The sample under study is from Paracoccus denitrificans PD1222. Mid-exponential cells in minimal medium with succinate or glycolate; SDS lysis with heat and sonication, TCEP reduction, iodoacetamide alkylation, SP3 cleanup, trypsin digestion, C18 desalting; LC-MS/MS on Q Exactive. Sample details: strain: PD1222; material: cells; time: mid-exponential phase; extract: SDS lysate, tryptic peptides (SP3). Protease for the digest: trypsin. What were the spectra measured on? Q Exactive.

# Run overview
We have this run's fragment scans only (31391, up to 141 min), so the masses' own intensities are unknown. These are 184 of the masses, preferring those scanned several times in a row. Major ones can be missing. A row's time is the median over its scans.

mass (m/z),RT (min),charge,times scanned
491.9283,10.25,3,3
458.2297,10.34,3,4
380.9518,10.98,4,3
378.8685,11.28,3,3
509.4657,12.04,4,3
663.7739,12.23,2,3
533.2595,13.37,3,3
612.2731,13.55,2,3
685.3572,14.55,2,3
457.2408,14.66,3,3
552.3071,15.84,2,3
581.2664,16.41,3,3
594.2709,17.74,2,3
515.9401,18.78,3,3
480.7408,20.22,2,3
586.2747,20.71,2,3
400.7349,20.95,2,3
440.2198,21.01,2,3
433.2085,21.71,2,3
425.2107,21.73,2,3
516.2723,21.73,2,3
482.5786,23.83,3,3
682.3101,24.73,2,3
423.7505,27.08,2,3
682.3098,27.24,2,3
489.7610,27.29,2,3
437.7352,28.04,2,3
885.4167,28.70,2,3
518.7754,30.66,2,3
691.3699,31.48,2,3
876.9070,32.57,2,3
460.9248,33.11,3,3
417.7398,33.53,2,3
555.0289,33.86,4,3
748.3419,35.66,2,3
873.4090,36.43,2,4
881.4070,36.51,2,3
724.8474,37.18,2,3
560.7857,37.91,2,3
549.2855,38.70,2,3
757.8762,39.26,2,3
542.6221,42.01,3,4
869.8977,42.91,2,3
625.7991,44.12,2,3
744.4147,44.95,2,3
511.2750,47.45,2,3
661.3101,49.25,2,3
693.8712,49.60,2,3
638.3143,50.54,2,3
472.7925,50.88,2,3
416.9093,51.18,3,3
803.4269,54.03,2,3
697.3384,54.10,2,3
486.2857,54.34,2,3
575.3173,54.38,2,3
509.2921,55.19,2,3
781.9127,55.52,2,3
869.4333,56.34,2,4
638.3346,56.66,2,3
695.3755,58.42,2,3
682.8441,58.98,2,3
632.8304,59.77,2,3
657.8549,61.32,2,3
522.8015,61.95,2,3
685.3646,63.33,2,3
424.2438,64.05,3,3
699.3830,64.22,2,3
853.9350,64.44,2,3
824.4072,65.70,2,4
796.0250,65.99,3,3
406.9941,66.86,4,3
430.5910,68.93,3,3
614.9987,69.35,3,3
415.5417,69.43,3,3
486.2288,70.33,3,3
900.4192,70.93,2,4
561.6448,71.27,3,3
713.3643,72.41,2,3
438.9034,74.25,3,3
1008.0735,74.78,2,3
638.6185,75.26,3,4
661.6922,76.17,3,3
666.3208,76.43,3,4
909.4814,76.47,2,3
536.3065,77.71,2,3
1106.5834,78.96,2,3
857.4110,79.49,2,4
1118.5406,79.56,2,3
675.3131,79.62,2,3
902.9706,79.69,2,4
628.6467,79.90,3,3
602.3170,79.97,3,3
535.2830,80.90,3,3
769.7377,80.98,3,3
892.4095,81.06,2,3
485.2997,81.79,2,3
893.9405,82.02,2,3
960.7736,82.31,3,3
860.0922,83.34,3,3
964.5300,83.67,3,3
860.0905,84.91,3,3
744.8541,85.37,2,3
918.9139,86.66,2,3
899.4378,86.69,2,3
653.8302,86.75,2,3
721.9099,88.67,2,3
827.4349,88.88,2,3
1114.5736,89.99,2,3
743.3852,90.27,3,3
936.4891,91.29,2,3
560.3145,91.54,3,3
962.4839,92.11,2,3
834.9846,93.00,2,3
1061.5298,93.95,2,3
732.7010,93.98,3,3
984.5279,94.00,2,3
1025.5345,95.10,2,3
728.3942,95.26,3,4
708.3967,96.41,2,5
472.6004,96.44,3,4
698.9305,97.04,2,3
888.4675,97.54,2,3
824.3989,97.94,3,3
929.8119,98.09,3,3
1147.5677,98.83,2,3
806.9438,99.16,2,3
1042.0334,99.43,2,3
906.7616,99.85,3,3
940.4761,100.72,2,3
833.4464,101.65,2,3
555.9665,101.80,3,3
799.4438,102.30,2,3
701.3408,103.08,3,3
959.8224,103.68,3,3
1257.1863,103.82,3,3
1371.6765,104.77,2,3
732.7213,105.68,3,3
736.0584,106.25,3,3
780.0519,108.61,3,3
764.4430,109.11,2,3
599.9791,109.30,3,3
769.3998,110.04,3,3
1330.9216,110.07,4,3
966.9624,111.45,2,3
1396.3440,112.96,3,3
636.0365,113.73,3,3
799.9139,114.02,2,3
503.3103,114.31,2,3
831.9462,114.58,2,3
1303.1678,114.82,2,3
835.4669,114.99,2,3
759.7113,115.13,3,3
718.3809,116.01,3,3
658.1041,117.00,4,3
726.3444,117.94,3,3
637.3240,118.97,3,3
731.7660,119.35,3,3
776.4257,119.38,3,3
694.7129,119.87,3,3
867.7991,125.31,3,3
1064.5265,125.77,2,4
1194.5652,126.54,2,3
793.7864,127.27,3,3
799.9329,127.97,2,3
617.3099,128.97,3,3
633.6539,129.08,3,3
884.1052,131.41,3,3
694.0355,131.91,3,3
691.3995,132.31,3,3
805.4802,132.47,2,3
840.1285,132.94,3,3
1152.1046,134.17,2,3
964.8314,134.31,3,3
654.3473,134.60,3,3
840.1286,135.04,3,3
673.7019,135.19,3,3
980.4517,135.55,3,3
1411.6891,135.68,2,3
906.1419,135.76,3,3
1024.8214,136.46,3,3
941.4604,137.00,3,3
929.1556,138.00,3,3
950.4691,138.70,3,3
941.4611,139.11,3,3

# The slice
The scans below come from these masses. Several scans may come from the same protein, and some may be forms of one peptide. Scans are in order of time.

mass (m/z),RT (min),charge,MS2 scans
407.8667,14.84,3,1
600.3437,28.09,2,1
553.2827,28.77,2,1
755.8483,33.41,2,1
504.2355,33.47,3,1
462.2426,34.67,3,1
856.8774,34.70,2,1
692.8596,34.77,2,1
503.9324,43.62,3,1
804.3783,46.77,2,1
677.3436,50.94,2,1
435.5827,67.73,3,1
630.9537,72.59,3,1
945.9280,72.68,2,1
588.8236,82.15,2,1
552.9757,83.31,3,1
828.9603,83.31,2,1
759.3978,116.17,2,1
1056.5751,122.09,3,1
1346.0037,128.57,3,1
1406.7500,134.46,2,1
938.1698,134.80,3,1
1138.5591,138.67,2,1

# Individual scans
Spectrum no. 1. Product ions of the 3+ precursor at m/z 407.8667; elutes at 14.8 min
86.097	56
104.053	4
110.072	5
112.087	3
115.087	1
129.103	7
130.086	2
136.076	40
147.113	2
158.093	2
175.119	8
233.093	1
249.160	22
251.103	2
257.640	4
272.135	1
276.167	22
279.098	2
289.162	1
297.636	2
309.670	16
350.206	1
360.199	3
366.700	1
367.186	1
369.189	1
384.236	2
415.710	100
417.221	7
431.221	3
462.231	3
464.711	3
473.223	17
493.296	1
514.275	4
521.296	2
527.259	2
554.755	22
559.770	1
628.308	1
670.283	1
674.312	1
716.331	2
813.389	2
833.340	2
Ranking:
- LYDPDRGETR	near certain
Fragment annotation: 175.12 = y1, 276.17 = y2, 462.23 = y4, 309.67 = y5 2+, 367.19 = y6 2+, 415.71 = y7 2+, 473.22 = y8 2+, 554.76 = y9 2+, 158.09 = y1-NH3, 716.33 = y6-NH3, 813.39 = y7-NH3, 464.71 = b8-H2O 2+, 249.16 = a2, 251.10 = int YD-CO, 272.14 = int DR, 279.10 = int YD, 369.19 = int PDR, 86.10 = imm L/I, 112.09 = imm R-NH3, 136.08 = imm Y

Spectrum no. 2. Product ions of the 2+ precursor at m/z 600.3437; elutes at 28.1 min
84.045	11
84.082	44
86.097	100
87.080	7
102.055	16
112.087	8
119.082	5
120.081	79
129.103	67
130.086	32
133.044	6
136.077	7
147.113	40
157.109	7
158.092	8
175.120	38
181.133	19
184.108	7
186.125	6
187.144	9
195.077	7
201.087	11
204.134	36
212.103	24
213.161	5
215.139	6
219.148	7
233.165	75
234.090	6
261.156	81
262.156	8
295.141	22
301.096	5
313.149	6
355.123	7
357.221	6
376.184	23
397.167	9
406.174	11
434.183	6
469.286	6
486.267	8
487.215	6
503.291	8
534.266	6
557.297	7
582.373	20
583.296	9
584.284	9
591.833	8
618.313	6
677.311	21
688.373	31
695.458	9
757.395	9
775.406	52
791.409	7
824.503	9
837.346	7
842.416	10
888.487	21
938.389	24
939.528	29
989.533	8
Ranking:
- RQIAIIEDGGK	near certain
Fragment annotation: 147.11 = y1, 204.13 = y2, 261.16 = y3, 376.18 = y4, 618.31 = y6, 469.29 = b4, 582.37 = b5, 695.46 = b6, 824.50 = b7, 939.53 = b8, 129.10 = y1-H2O, 130.09 = y1-NH3, 186.13 = y2-H2O, 487.22 = y5-H2O, 591.83 = p-NH3 2+, 84.05 = imm E-H2O, 84.08 = imm K-NH3, 86.10 = imm L/I, 102.06 = imm E, 112.09 = imm R-NH3
Likely also present: NPTLSGQASIGR/2 at m/z 600.82, with 175.12 = y1, 212.10 = b2, 313.15 = b3, 503.29 = y5, 688.37 = y7, 775.41 = y8, 888.49 = y9

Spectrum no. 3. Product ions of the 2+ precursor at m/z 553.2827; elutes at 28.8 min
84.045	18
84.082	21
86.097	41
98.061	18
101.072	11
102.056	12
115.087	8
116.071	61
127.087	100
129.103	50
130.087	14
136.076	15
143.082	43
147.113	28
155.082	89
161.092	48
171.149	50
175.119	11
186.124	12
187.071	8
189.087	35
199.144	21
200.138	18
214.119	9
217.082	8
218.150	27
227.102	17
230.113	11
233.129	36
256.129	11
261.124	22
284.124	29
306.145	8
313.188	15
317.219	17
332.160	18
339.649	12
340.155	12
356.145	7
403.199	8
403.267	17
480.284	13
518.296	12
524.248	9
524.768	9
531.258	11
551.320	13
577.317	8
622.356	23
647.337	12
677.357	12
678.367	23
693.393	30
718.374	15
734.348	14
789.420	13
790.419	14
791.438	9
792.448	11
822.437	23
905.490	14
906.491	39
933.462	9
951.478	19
Ranking:
- GPEEAAAYVAK	near certain
Fragment annotation: 147.11 = y1, 218.15 = y2, 317.22 = y3, 480.28 = y4, 551.32 = y5, 622.36 = y6, 693.39 = y7, 822.44 = y8, 951.48 = y9, 524.77 = y10 2+, 155.08 = b2, 284.12 = b3, 129.10 = y1-H2O, 130.09 = y1-NH3, 200.14 = y2-H2O, 933.46 = y9-H2O, 127.09 = a2, 256.13 = a3, 214.12 = int AAA, 306.15 = int AAY, 356.15 = int PEE, 84.05 = imm E-H2O, 84.08 = imm K-NH3, 102.06 = imm E, 136.08 = imm Y
Likely also present: STPYAAQM[Oxidation]AAEDAGKK/3 at m/z 552.26, with 189.09 = b2, 403.27 = y4, 518.30 = y5, 647.34 = y6, 718.37 = y7

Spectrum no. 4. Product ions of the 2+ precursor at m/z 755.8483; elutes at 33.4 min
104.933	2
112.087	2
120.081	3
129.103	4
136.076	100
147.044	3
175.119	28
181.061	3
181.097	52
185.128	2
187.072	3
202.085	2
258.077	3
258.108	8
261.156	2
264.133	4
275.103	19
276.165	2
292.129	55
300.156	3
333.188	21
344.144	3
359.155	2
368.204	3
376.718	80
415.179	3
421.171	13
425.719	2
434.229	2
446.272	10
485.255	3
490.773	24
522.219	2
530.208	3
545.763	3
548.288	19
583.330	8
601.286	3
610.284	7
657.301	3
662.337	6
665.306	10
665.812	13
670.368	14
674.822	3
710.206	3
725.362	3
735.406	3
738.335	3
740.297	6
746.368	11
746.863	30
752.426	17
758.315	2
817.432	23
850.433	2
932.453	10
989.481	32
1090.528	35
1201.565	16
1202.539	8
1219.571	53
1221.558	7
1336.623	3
Ranking:
- YQETGDFSHLGTR	near certain
Fragment annotation: 175.12 = y1, 276.17 = y2, 333.19 = y3, 446.27 = y4, 583.33 = y5, 670.37 = y6, 817.43 = y7, 932.45 = y8, 989.48 = y9, 1090.53 = y10, 545.76 = y10 2+, 1219.57 = y11, 610.28 = y11 2+, 292.13 = b2, 421.17 = b3, 522.22 = b4, 1201.57 = y11-H2O, 1202.54 = y11-NH3, 601.29 = y11-H2O 2+, 275.10 = b2-NH3, 264.13 = a2, 258.11 = int QE, 359.16 = int QET, 485.26 = int FSHL, 112.09 = imm R-NH3, 120.08 = imm F, 136.08 = imm Y

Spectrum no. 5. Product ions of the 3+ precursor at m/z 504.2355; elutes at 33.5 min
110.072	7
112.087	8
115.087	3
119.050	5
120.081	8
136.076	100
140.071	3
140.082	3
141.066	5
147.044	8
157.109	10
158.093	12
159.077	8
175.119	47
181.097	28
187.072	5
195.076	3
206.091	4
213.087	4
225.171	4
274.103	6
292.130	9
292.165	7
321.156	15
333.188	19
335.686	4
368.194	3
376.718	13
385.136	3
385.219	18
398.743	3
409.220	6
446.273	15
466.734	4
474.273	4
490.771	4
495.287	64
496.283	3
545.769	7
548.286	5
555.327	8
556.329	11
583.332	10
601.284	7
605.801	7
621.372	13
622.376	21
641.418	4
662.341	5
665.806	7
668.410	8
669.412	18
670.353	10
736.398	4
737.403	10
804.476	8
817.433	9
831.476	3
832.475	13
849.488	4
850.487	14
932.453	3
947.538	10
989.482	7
Same neutral mass as scan 4, in a different charge state and at about the same time. Recurring here: scan 4's y1, y3, y4, y5, y7, y8, y9 and y10 2+.
Ranking:
- YQETGDFSHLGTR	near certain
Fragment annotation: 175.12 = y1, 333.19 = y3, 446.27 = y4, 583.33 = y5, 335.69 = y6 2+, 817.43 = y7, 409.22 = y7 2+, 932.45 = y8, 466.73 = y8 2+, 989.48 = y9, 545.77 = y10 2+, 292.13 = b2, 157.11 = y1-H2O, 158.09 = y1-NH3, 601.28 = y11-H2O 2+, 665.81 = y12-NH3 2+, 141.07 = int TG-H2O, 159.08 = int TG, 274.10 = int TGD, 110.07 = imm H, 112.09 = imm R-NH3, 120.08 = imm F, 136.08 = imm Y
Likely also present: RLDAVIYR/2 at m/z 503.30, with 385.22 = b3, 555.33 = b5, 621.37 = y5, 668.41 = b6, 736.40 = y6, 831.48 = b7, 849.49 = y7

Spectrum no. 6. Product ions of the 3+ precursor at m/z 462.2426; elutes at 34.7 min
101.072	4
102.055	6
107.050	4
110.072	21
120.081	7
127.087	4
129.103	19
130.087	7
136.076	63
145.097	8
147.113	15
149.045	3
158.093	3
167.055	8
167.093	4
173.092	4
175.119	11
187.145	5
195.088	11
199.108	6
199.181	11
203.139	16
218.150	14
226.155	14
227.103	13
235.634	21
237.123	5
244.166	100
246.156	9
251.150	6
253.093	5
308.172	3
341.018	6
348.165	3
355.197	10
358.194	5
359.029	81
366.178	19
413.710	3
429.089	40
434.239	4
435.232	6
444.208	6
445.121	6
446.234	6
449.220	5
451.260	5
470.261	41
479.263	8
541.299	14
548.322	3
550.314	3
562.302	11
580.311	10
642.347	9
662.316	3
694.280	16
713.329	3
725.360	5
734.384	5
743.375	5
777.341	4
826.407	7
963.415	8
Ranking:
- LDHLTYTAPEPK	near certain
Fragment annotation: 147.11 = y1, 244.17 = y2, 470.26 = y4, 235.63 = y4 2+, 541.30 = y5, 642.35 = y6, 366.18 = b3, 479.26 = b4, 580.31 = b5, 743.38 = b6, 129.10 = y1-H2O, 130.09 = y1-NH3, 226.16 = y2-H2O, 355.20 = y3-H2O, 348.17 = b3-H2O, 562.30 = b5-H2O, 725.36 = b6-H2O, 826.41 = b7-H2O, 413.71 = b7-H2O 2+, 145.10 = int TA-CO, 173.09 = int TA, 199.11 = int PE-CO, 227.10 = int PE, 251.15 = int HL, 253.09 = int DH, 102.06 = imm E, 110.07 = imm H, 136.08 = imm Y

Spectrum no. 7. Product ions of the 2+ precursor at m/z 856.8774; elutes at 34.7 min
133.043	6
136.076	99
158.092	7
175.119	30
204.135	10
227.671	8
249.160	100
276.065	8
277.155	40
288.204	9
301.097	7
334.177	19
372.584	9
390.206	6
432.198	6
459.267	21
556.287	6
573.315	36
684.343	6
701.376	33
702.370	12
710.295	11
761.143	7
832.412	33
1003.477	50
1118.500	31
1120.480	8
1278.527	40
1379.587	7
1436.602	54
Ranking:
- YLGTC[Carbamidomethyl]DGNMQNGNLR	near certain
Fragment annotation: 175.12 = y1, 288.20 = y2, 459.27 = y4, 573.32 = y5, 701.38 = y6, 832.41 = y7, 1003.48 = y9, 1118.50 = y10, 1278.53 = y11, 1379.59 = y12, 1436.60 = y13, 277.16 = b2, 334.18 = b3, 158.09 = y1-NH3, 556.29 = y5-NH3, 684.34 = y6-NH3, 249.16 = a2, 276.07 = int C[Carbamidomethyl]D, 133.04 = imm C(cam), 136.08 = imm Y

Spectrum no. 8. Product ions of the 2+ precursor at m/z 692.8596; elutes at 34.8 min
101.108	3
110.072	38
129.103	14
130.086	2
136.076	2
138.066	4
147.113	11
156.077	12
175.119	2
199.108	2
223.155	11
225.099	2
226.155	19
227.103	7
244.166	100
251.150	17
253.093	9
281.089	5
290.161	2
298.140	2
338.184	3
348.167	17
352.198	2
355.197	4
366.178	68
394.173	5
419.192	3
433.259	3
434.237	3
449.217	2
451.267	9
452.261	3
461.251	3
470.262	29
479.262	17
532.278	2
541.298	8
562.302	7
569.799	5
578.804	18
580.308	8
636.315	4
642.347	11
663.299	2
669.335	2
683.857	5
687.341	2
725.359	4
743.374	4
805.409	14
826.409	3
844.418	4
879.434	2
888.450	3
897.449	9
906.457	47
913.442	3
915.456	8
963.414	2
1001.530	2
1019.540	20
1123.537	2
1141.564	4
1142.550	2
The same neutral mass as scan 6, at another charge and at about the same time. Shared peaks include that scan's b4, b5, b6, y1, y2, y4, y5 and y6.
Ranking:
- LDHLTYTAPEPK	near certain
Fragment annotation: 147.11 = y1, 244.17 = y2, 470.26 = y4, 541.30 = y5, 642.35 = y6, 805.41 = y7, 906.46 = y8, 1019.54 = y9, 578.80 = y10 2+, 636.32 = y11 2+, 366.18 = b3, 479.26 = b4, 580.31 = b5, 743.37 = b6, 844.42 = b7, 915.46 = b8, 1141.56 = b10, 129.10 = y1-H2O, 130.09 = y1-NH3, 226.16 = y2-H2O, 355.20 = y3-H2O, 888.45 = y8-H2O, 1001.53 = y9-H2O, 569.80 = y10-H2O 2+, 348.17 = b3-H2O, 461.25 = b4-H2O, 562.30 = b5-H2O, 725.36 = b6-H2O, 826.41 = b7-H2O, 897.45 = b8-H2O, 1123.54 = b10-H2O, 338.18 = a3, 451.27 = a4, 683.86 = p-H2O 2+, 199.11 = int PE-CO, 223.16 = int HL-CO, 225.10 = int DH-CO, 227.10 = int PE, 251.15 = int HL, 253.09 = int DH, 298.14 = int APE, 352.20 = int HLT, 101.11 = imm K, 110.07 = imm H, 136.08 = imm Y

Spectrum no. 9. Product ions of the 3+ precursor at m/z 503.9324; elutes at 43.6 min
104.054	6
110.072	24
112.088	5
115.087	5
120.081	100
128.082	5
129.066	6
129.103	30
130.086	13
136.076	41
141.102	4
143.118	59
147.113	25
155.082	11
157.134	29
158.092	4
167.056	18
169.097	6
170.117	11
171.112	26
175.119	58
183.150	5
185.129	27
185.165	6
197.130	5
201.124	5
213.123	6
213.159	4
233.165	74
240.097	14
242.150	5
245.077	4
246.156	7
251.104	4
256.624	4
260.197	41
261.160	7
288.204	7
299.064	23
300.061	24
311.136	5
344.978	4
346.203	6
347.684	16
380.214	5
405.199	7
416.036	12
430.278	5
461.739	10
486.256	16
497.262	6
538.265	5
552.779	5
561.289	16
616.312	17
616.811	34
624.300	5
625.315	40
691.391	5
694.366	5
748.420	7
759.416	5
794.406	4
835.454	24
Ranking:
- FIQQAIDYEARR	near certain
Fragment annotation: 175.12 = y1, 694.37 = y5, 347.68 = y5 2+, 405.20 = y6 2+, 461.74 = y7 2+, 497.26 = y8 2+, 561.29 = y9 2+, 625.32 = y10 2+, 261.16 = b2, 158.09 = y1-NH3, 552.78 = y9-NH3 2+, 616.31 = y10-H2O 2+, 616.81 = y10-NH3 2+, 233.17 = a2, 157.13 = int AI-CO, 185.13 = int AI, 242.15 = int IQ, 112.09 = imm R-NH3, 120.08 = imm F, 136.08 = imm Y

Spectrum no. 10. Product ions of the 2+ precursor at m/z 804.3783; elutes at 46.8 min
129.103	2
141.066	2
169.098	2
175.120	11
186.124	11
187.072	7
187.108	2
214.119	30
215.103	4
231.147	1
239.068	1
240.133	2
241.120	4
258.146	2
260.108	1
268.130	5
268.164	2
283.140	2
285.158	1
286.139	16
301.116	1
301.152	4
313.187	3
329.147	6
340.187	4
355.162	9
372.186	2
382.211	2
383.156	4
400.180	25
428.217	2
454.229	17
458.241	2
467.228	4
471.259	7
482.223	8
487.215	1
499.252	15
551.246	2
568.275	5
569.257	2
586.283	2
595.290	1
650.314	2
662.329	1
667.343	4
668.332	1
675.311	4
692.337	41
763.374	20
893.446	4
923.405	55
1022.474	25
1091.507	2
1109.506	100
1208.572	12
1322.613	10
Ranking:
- ADVNVSVC[Carbamidomethyl]APGAYER	near certain
Fragment annotation: 175.12 = y1, 467.23 = y3, 595.29 = y5, 692.34 = y6, 763.37 = y7, 923.41 = y8, 1022.47 = y9, 1109.51 = y10, 1208.57 = y11, 1322.61 = y12, 187.07 = b2, 286.14 = b3, 400.18 = b4, 499.25 = b5, 586.28 = b6, 675.31 = y6-NH3, 1091.51 = y10-H2O, 268.13 = b3-H2O, 383.16 = b4-NH3, 482.22 = b5-NH3, 568.28 = b6-H2O, 569.26 = b6-NH3, 667.34 = b7-H2O, 668.33 = b7-NH3, 258.15 = a3, 372.19 = a4, 471.26 = a5, 169.10 = int AP, 186.12 = int VN-CO, 187.11 = int VS, 214.12 = int VN, 215.10 = int DV, 260.11 = int VC[Carbamidomethyl], 283.14 = int NVS-H2O, 301.15 = int NVS, 313.19 = int VNV, 329.15 = int DVN, 428.22 = int DVNV

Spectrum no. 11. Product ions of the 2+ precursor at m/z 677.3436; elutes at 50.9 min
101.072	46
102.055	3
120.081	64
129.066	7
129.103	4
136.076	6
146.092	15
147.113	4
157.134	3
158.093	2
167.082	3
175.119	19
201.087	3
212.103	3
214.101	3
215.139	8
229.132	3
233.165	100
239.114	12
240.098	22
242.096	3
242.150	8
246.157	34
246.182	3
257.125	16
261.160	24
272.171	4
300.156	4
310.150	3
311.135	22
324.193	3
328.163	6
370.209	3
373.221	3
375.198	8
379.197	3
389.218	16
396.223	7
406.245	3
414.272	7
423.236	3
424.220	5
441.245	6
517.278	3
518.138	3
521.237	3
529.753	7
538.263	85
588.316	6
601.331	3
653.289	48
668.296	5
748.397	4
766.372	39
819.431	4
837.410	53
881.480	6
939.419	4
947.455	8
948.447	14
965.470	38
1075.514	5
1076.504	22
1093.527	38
Against scan 9, this peptide measures about 156.10 Da lighter. The peaks in common include that scan's b2 and y1. Shifted by that mass: scan 9's y5 to 538.26 (y4 here).
Ranking:
- FIQQAIDYEAR	near certain
Fragment annotation: 175.12 = y1, 246.16 = y2, 375.20 = y3, 538.26 = y4, 653.29 = y5, 766.37 = y6, 837.41 = y7, 965.47 = y8, 1093.53 = y9, 261.16 = b2, 389.22 = b3, 517.28 = b4, 588.32 = b5, 158.09 = y1-NH3, 229.13 = y2-NH3, 521.24 = y4-NH3, 947.46 = y8-H2O, 948.45 = y8-NH3, 1075.51 = y9-H2O, 1076.50 = y9-NH3, 233.17 = a2, 201.09 = int EA, 242.15 = int IQ, 257.13 = int QQ, 300.16 = int AID, 328.16 = int QQA, 370.21 = int IQQ, 441.25 = int IQQA, 101.07 = imm Q, 102.06 = imm E, 120.08 = imm F, 136.08 = imm Y
Likely also present: QMC[Carbamidomethyl]DAFEVTPR/2 at m/z 677.30, with 272.17 = y2, 373.22 = y3, 601.33 = y5, 748.40 = y6, 819.43 = y7

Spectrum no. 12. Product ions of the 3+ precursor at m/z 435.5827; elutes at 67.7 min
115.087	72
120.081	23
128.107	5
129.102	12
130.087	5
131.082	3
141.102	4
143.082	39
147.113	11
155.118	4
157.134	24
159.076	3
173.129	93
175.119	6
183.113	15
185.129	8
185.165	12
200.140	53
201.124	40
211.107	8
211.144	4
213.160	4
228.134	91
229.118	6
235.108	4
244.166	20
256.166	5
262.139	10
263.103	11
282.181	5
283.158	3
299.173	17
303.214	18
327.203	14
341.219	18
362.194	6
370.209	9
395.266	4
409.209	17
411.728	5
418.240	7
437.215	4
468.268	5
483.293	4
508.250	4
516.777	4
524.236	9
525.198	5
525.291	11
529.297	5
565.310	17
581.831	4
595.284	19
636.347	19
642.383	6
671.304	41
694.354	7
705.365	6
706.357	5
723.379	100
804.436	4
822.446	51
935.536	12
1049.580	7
Ranking:
- AAINLVSAFDRK	near certain
Fragment annotation: 147.11 = y1, 303.21 = y2, 418.24 = y3, 565.31 = y4, 283.16 = y4 2+, 636.35 = y5, 723.38 = y6, 362.19 = y6 2+, 822.45 = y7, 411.73 = y7 2+, 935.54 = y8, 468.27 = y8 2+, 1049.58 = y9, 525.29 = y9 2+, 581.83 = y10 2+, 143.08 = b2, 256.17 = b3, 370.21 = b4, 483.29 = b5, 129.10 = y1-H2O, 130.09 = y1-NH3, 705.37 = y6-H2O, 706.36 = y6-NH3, 804.44 = y7-H2O, 516.78 = y9-NH3 2+, 115.09 = a2, 131.08 = int SA-CO, 157.13 = int AI-CO, 159.08 = int SA, 185.13 = int AI, 185.17 = int LV-CO, 200.14 = int IN-CO, 213.16 = int LV, 228.13 = int IN, 235.11 = int FD-CO, 263.10 = int FD, 299.17 = int AIN, 327.20 = int NLV, 341.22 = int INL, 120.08 = imm F

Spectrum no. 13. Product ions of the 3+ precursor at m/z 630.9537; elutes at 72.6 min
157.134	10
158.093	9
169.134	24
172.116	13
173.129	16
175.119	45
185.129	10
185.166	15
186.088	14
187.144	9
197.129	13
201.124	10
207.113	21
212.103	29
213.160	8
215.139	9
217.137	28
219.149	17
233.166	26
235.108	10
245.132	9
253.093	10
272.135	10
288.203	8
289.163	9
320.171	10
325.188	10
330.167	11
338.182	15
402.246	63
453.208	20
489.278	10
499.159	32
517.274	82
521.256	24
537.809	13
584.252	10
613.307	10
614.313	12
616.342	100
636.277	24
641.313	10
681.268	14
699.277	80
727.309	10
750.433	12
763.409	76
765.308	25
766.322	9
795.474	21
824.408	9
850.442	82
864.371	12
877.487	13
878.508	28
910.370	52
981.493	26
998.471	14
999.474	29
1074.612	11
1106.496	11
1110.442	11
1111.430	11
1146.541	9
Ranking:
- SIHDMDPNMSFVDLNR	near certain
Fragment annotation: 175.12 = y1, 289.16 = y2, 402.25 = y3, 517.27 = y4, 616.34 = y5, 763.41 = y6, 850.44 = y7, 201.12 = b2, 338.18 = b3, 453.21 = b4, 584.25 = b5, 699.28 = b6, 910.37 = b8, 158.09 = y1-NH3, 272.14 = y2-NH3, 320.17 = b3-H2O, 681.27 = b6-H2O, 1110.44 = b10-H2O, 1111.43 = b10-NH3, 173.13 = a2, 207.11 = int SF-CO, 212.10 = int PN, 235.11 = int SF, 253.09 = int HD, 499.16 = int HDMD

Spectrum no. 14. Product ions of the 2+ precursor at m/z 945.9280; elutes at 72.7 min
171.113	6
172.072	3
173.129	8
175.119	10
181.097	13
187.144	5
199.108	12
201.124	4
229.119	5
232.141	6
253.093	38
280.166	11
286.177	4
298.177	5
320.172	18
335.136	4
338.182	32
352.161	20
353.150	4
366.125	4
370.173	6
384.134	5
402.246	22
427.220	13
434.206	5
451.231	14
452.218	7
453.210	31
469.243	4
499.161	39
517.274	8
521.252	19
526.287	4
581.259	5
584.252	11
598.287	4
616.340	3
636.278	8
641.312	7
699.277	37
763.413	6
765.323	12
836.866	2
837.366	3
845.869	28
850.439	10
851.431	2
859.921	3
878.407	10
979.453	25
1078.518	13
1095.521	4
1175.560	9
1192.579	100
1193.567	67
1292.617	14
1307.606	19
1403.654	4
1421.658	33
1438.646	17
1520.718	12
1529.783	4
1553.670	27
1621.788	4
Same neutral mass as scan 13, in a different charge state and at about the same time. Recurring here: that scan's b5, b6, y1, y3, y4, y5, y6 and y7.
Ranking:
- SIHDMDPNMSFVDLNR	near certain
Fragment annotation: 175.12 = y1, 402.25 = y3, 517.27 = y4, 616.34 = y5, 763.41 = y6, 850.44 = y7, 1095.52 = y9, 1192.58 = y10, 1307.61 = y11, 1438.65 = y12, 1553.67 = y13, 845.87 = y14 2+, 201.12 = b2, 338.18 = b3, 453.21 = b4, 584.25 = b5, 699.28 = b6, 1175.56 = y10-NH3, 836.87 = y14-H2O 2+, 320.17 = b3-H2O, 173.13 = a2, 229.12 = int DL, 253.09 = int HD, 384.13 = int HDM, 499.16 = int HDMD, 837.37 = y14-H2O 2+ iso1
Likely also present: GNPTVEVDVTLEDGTMGR/2 at m/z 945.45, with 172.07 = b2, 232.14 = y2, 370.17 = b4, 469.24 = b5, 521.25 = y5, 598.29 = b6, 636.28 = y6, 765.32 = y7, 878.41 = y8, 979.45 = y9, 1078.52 = y10, 1292.62 = y12, 1421.66 = y13, 1520.72 = y14

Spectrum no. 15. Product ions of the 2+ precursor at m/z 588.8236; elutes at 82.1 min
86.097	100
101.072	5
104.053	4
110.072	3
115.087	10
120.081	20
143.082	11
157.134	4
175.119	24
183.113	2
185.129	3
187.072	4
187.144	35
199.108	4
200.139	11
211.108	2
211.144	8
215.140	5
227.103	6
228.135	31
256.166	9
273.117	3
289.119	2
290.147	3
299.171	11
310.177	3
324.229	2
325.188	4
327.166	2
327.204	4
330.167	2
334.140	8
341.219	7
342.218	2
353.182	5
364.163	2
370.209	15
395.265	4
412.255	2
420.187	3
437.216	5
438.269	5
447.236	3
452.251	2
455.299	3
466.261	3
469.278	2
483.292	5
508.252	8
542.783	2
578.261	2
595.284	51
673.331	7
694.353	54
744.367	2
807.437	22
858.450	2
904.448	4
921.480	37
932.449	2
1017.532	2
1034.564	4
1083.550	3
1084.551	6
Relative to scan 12, the neutral mass is about 128.09 Da lighter. Shared peaks include that scan's b2, b3, b4 and b5. Shifted by that mass: that scan's y2 to 175.12 (y1 here), y3 to 290.15 (y2 here), y4 to 437.22 (y3 here), y5 to 508.25 (y4 here), y6 to 595.28 (y5 here).
Ranking:
- AAINLVSAFDR	near certain
Fragment annotation: 175.12 = y1, 290.15 = y2, 437.22 = y3, 508.25 = y4, 595.28 = y5, 694.35 = y6, 807.44 = y7, 921.48 = y8, 1034.56 = y9, 143.08 = b2, 256.17 = b3, 370.21 = b4, 483.29 = b5, 273.12 = y2-NH3, 420.19 = y3-NH3, 578.26 = y5-NH3, 904.45 = y8-NH3, 1017.53 = y9-NH3, 353.18 = b4-NH3, 466.26 = b5-NH3, 115.09 = a2, 455.30 = a5, 157.13 = int AI-CO, 185.13 = int AI, 200.14 = int IN-CO, 228.14 = int IN, 299.17 = int AIN, 327.20 = int NLV, 334.14 = int AFD, 341.22 = int INL, 412.26 = int AINL, 86.10 = imm L/I, 120.08 = imm F

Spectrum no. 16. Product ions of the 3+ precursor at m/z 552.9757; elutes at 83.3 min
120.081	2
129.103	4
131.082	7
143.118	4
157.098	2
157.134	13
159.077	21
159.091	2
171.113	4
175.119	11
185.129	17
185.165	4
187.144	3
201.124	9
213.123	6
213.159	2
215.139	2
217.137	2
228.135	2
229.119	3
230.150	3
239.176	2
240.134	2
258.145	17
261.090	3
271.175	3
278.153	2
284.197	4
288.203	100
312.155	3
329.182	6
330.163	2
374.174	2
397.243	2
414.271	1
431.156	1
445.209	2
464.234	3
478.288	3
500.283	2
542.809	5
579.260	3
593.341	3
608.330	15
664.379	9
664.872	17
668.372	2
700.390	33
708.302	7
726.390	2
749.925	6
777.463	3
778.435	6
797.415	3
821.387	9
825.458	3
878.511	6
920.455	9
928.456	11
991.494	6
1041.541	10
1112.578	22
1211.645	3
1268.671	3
Ranking:
- TGVALMEIVSRPDIR	near certain
Fragment annotation: 175.12 = y1, 288.20 = y2, 500.28 = y4, 478.29 = y8 2+, 542.81 = y9 2+, 608.33 = y10 2+, 664.87 = y11 2+, 700.39 = y12 2+, 749.93 = y13 2+, 778.44 = y14 2+, 159.08 = b2, 258.15 = b3, 329.18 = b4, 271.18 = y2-NH3, 726.39 = y6-NH3, 825.46 = y7-NH3, 240.13 = b3-H2O, 131.08 = a2, 230.15 = a3, 129.10 = int GV-CO, 143.12 = int VA-CO, 157.10 = int GV, 157.13 = int AL-CO, 171.11 = int VA, 185.13 = int AL, 185.17 = int IV-CO, 213.16 = int IV, 228.14 = int GVA, 261.09 = int ME, 284.20 = int VAL, 374.17 = int LME, 445.21 = int ALME
Likely also present: DITIATAFVR/2 at m/z 553.81, with 229.12 = b2, 593.34 = y5, 664.38 = y6, 777.46 = y7, 878.51 = y8

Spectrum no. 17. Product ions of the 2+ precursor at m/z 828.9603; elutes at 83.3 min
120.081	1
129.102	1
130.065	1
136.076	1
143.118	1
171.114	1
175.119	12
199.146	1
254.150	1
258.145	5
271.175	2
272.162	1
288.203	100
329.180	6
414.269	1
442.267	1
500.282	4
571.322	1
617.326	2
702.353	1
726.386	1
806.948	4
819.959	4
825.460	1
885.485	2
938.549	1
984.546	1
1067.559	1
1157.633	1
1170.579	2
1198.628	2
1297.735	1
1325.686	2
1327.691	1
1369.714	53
The same neutral mass as scan 16, in a different charge state and at about the same time. Recurring here: that scan's b3, b4, y1, y2 and y4.
Ranking:
- TGVALMEIVSRPDIR	near certain
Fragment annotation: 175.12 = y1, 288.20 = y2, 500.28 = y4, 258.15 = b3, 329.18 = b4, 442.27 = b5, 702.35 = b7, 1157.63 = b11, 1369.71 = b13, 271.18 = y2-NH3, 726.39 = y6-NH3, 825.46 = y7-NH3, 938.55 = y8-NH3, 1198.63 = y10-NH3, 414.27 = a5, 819.96 = p-H2O 2+, 143.12 = int VA-CO, 171.11 = int VA

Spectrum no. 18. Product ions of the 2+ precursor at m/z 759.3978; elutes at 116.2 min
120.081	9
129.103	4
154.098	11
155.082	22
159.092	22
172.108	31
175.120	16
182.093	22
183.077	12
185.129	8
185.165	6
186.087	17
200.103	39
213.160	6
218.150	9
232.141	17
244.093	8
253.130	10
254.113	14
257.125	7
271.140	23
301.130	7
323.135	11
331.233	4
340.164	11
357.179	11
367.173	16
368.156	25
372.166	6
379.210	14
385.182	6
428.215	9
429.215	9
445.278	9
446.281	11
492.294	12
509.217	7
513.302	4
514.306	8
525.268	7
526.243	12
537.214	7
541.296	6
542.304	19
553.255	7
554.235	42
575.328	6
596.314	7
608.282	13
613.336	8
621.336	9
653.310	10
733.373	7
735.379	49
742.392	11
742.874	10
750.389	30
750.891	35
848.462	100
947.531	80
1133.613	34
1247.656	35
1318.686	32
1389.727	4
Ranking:
- QAANWVINELFGR	near certain
Fragment annotation: 175.12 = y1, 232.14 = y2, 379.21 = y3, 492.29 = y4, 621.34 = y5, 735.38 = y6, 848.46 = y7, 947.53 = y8, 1133.61 = y9, 1247.66 = y10, 1318.69 = y11, 1389.73 = y12, 200.10 = b2, 271.14 = b3, 385.18 = b4, 182.09 = b2-H2O, 183.08 = b2-NH3, 253.13 = b3-H2O, 254.11 = b3-NH3, 367.17 = b4-H2O, 368.16 = b4-NH3, 553.26 = b5-H2O, 554.24 = b5-NH3, 653.31 = b6-NH3, 172.11 = a2, 750.39 = p-H2O 2+, 750.89 = p-NH3 2+, 185.17 = int VI-CO, 186.09 = int AN, 213.16 = int VI, 244.09 = int NE, 257.13 = int AAN, 301.13 = int NW, 357.18 = int INE, 372.17 = int ANW, 120.08 = imm F, 159.09 = imm W

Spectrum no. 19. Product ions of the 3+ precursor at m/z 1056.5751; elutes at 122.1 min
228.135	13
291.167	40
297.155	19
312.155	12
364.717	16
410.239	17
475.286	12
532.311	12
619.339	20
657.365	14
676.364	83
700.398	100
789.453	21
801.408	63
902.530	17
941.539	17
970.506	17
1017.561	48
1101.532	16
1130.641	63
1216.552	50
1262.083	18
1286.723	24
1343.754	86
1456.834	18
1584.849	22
Ranking:
- LNKEGLSVETSPVSAAQLGGVIDLIGSGAISGK	very likely
Fragment annotation: 291.17 = y3, 475.29 = y5, 532.31 = y6, 619.34 = y7, 676.36 = y8, 789.45 = y9, 902.53 = y10, 1017.56 = y11, 1130.64 = y12, 1286.72 = y14, 1343.75 = y15, 1456.83 = y16, 228.14 = b2, 970.51 = b9

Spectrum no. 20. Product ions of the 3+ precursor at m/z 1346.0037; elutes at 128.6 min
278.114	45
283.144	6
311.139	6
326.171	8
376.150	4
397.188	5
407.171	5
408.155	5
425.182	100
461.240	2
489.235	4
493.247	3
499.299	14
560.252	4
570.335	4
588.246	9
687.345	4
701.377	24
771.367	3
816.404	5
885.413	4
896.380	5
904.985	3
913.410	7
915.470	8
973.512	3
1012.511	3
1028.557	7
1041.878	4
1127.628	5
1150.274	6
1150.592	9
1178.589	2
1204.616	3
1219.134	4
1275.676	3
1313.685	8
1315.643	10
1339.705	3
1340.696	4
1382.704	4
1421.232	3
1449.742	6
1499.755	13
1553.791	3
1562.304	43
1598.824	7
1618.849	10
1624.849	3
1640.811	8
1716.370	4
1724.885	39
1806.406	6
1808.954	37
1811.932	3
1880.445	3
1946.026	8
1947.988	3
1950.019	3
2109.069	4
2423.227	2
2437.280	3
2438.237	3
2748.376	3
Ranking:
- NYFYPDLPQGYQISQLYHPIVGEGEVIVDMAPGVAR	near certain
Fragment annotation: 499.30 = y5, 570.34 = y6, 701.38 = y7, 816.40 = y8, 915.47 = y9, 1028.56 = y10, 1127.63 = y11, 1313.69 = y13, 1499.76 = y15, 1598.82 = y16, 1808.95 = y18, 904.99 = y18 2+, 1946.03 = y19, 973.51 = y19 2+, 2109.07 = y20, 1219.13 = y23 2+, 1275.68 = y24 2+, 1339.71 = y25 2+, 1421.23 = y26 2+, 1449.74 = y27 2+, 1562.30 = y29 2+, 1618.85 = y30 2+, 1724.89 = y32 2+, 1806.41 = y33 2+, 1204.62 = y33 3+, 278.11 = b2, 425.18 = b3, 588.25 = b4, 913.41 = b7, 1553.79 = y29-NH3 2+, 1716.37 = y32-NH3 2+, 407.17 = b3-H2O, 408.16 = b3-NH3, 896.38 = b7-NH3, 397.19 = a3, 560.25 = a4, 885.41 = a7, 283.14 = int YF-CO, 311.14 = int YF, 326.17 = int PDL, 376.15 = int YPD, 489.24 = int YPDL, 687.35 = int PQGYQI

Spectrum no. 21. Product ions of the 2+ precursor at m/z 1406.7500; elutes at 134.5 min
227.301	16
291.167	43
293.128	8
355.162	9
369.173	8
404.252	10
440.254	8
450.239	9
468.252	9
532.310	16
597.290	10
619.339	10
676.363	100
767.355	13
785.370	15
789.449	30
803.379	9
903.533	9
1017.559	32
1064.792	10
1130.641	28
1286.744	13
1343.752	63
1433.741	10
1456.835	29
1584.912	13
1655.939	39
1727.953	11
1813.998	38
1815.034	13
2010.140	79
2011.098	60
Against scan 19, this peptide measures about 355.22 Da lighter. The peaks in common include that scan's y7, y8, y9, y11, y12, y14, y15 and y16.
Ranking:
- EGLSVETSPVSAAQLGGVIDLIGSGAISGK	near certain
Fragment annotation: 291.17 = y3, 404.25 = y4, 532.31 = y6, 619.34 = y7, 676.36 = y8, 789.45 = y9, 1017.56 = y11, 1130.64 = y12, 1286.74 = y14, 1343.75 = y15, 1456.84 = y16, 1584.91 = y17, 1655.94 = y18, 1814.00 = y20, 2010.14 = y22, 803.38 = b8, 369.17 = b4-H2O, 468.25 = b5-H2O, 597.29 = b6-H2O, 785.37 = b8-H2O

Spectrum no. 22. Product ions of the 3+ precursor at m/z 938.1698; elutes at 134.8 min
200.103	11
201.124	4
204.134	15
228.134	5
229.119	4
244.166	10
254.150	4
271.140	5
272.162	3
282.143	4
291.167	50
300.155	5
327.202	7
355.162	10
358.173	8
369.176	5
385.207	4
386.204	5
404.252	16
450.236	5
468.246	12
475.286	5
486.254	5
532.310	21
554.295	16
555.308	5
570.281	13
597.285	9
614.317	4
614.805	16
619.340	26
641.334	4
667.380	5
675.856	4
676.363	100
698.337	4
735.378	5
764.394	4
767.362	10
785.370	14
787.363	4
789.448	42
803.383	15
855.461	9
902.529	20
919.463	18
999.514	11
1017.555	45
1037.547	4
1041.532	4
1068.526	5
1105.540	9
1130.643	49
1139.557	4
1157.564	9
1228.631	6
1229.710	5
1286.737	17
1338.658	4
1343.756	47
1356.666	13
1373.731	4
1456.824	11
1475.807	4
Same neutral mass as scan 21, in a different charge state and at about the same time. Shared peaks include that scan's y7, y8, y9, y11, y12, y14, y15 and y16.
Ranking:
- EGLSVETSPVSAAQLGGVIDLIGSGAISGK	near certain
Fragment annotation: 204.13 = y2, 291.17 = y3, 404.25 = y4, 475.29 = y5, 532.31 = y6, 619.34 = y7, 676.36 = y8, 789.45 = y9, 902.53 = y10, 1017.56 = y11, 1130.64 = y12, 1229.71 = y13, 1286.74 = y14, 1343.76 = y15, 1456.82 = y16, 300.16 = b3, 486.25 = b5, 803.38 = b8, 999.51 = b10, 1157.56 = b12, 1356.67 = b14, 282.14 = b3-H2O, 369.18 = b4-H2O, 468.25 = b5-H2O, 597.29 = b6-H2O, 698.34 = b7-H2O, 785.37 = b8-H2O, 1068.53 = b11-H2O, 1139.56 = b12-H2O, 1338.66 = b14-H2O, 272.16 = a3, 200.10 = int AQ, 201.12 = int LS, 228.13 = int LGG, 229.12 = int VE, 271.14 = int AAQ, 327.20 = int LGGV, 358.17 = int SAAQ, 385.21 = int TSPV, 554.30 = int PVSAAQ

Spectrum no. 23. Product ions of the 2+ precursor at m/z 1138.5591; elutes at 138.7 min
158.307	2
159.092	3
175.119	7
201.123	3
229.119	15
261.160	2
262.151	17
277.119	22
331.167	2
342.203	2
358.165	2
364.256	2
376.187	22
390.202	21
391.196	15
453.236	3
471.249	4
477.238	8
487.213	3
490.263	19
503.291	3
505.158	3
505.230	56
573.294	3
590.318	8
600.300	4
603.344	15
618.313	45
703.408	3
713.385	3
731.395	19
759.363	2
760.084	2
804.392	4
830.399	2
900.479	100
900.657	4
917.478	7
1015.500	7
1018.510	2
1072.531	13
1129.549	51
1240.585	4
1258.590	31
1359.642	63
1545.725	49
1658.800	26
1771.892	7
Ranking:
- DLFEILWTEGGDPAEIVESR	near certain
Fragment annotation: 175.12 = y1, 262.15 = y2, 391.20 = y3, 490.26 = y4, 603.34 = y5, 900.48 = y8, 1015.50 = y9, 1072.53 = y10, 1129.55 = y11, 1258.59 = y12, 1359.64 = y13, 1545.73 = y14, 1658.80 = y15, 1771.89 = y16, 229.12 = b2, 376.19 = b3, 505.23 = b4, 618.31 = b5, 731.40 = b6, 917.48 = b7, 1240.59 = y12-H2O, 487.21 = b4-H2O, 600.30 = b5-H2O, 713.39 = b6-H2O, 201.12 = a2, 477.24 = a4, 590.32 = a5, 703.41 = a6, 261.16 = int LF, 277.12 = int FE, 342.20 = int EIV, 390.20 = int LFE, 159.09 = imm W

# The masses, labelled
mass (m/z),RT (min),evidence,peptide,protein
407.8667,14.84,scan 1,LYDPDRGETR,gatB
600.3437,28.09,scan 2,RQIAIIEDGGK,gatB
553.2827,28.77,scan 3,GPEEAAAYVAK,gatB
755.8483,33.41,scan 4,YQETGDFSHLGTR,gatB
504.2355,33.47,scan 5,YQETGDFSHLGTR,gatB
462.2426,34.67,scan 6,LDHLTYTAPEPK,gatB
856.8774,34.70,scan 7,YLGTC[Carbamidomethyl]DGNMQNGNLR,gatB
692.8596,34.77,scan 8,LDHLTYTAPEPK,gatB
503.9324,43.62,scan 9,FIQQAIDYEARR,gatB
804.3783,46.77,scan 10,ADVNVSVC[Carbamidomethyl]APGAYER,gatB
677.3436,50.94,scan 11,FIQQAIDYEAR,gatB
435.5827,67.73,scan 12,AAINLVSAFDRK,gatB
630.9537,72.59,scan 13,SIHDMDPNMSFVDLNR,gatB
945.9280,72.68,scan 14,SIHDMDPNMSFVDLNR,gatB
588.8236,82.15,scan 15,AAINLVSAFDR,gatB
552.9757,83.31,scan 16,TGVALMEIVSRPDIR,gatB
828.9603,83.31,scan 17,TGVALMEIVSRPDIR,gatB
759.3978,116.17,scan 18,QAANWVINELFGR,gatB
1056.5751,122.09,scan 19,LNKEGLSVETSPVSAAQLGGVIDLIGSGAISGK,gatB
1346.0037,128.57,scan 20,NYFYPDLPQGYQISQLYHPIVGEGEVIVDMAPGVAR,gatB
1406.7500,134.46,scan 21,EGLSVETSPVSAAQLGGVIDLIGSGAISGK,gatB
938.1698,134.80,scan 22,EGLSVETSPVSAAQLGGVIDLIGSGAISGK,gatB
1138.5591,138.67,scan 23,DLFEILWTEGGDPAEIVESR,gatB

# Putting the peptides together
- Scans 1, 2, 3, 4, 5, 6, 7, 8, 9, 10, 11, 12, 13, 14, 15, 16, 17, 18, 19, 20, 21, 22 and 23: 18 peptides of Aspartyl/glutamyl-tRNA(Asn/Gln) amidotransferase subunit B (gatB, A1B3C9). These scans cover residues 2-13, 87-134, 150-191, 198-240, 251-272, 279-288, 370-415 and 419-438 of its 504 residues.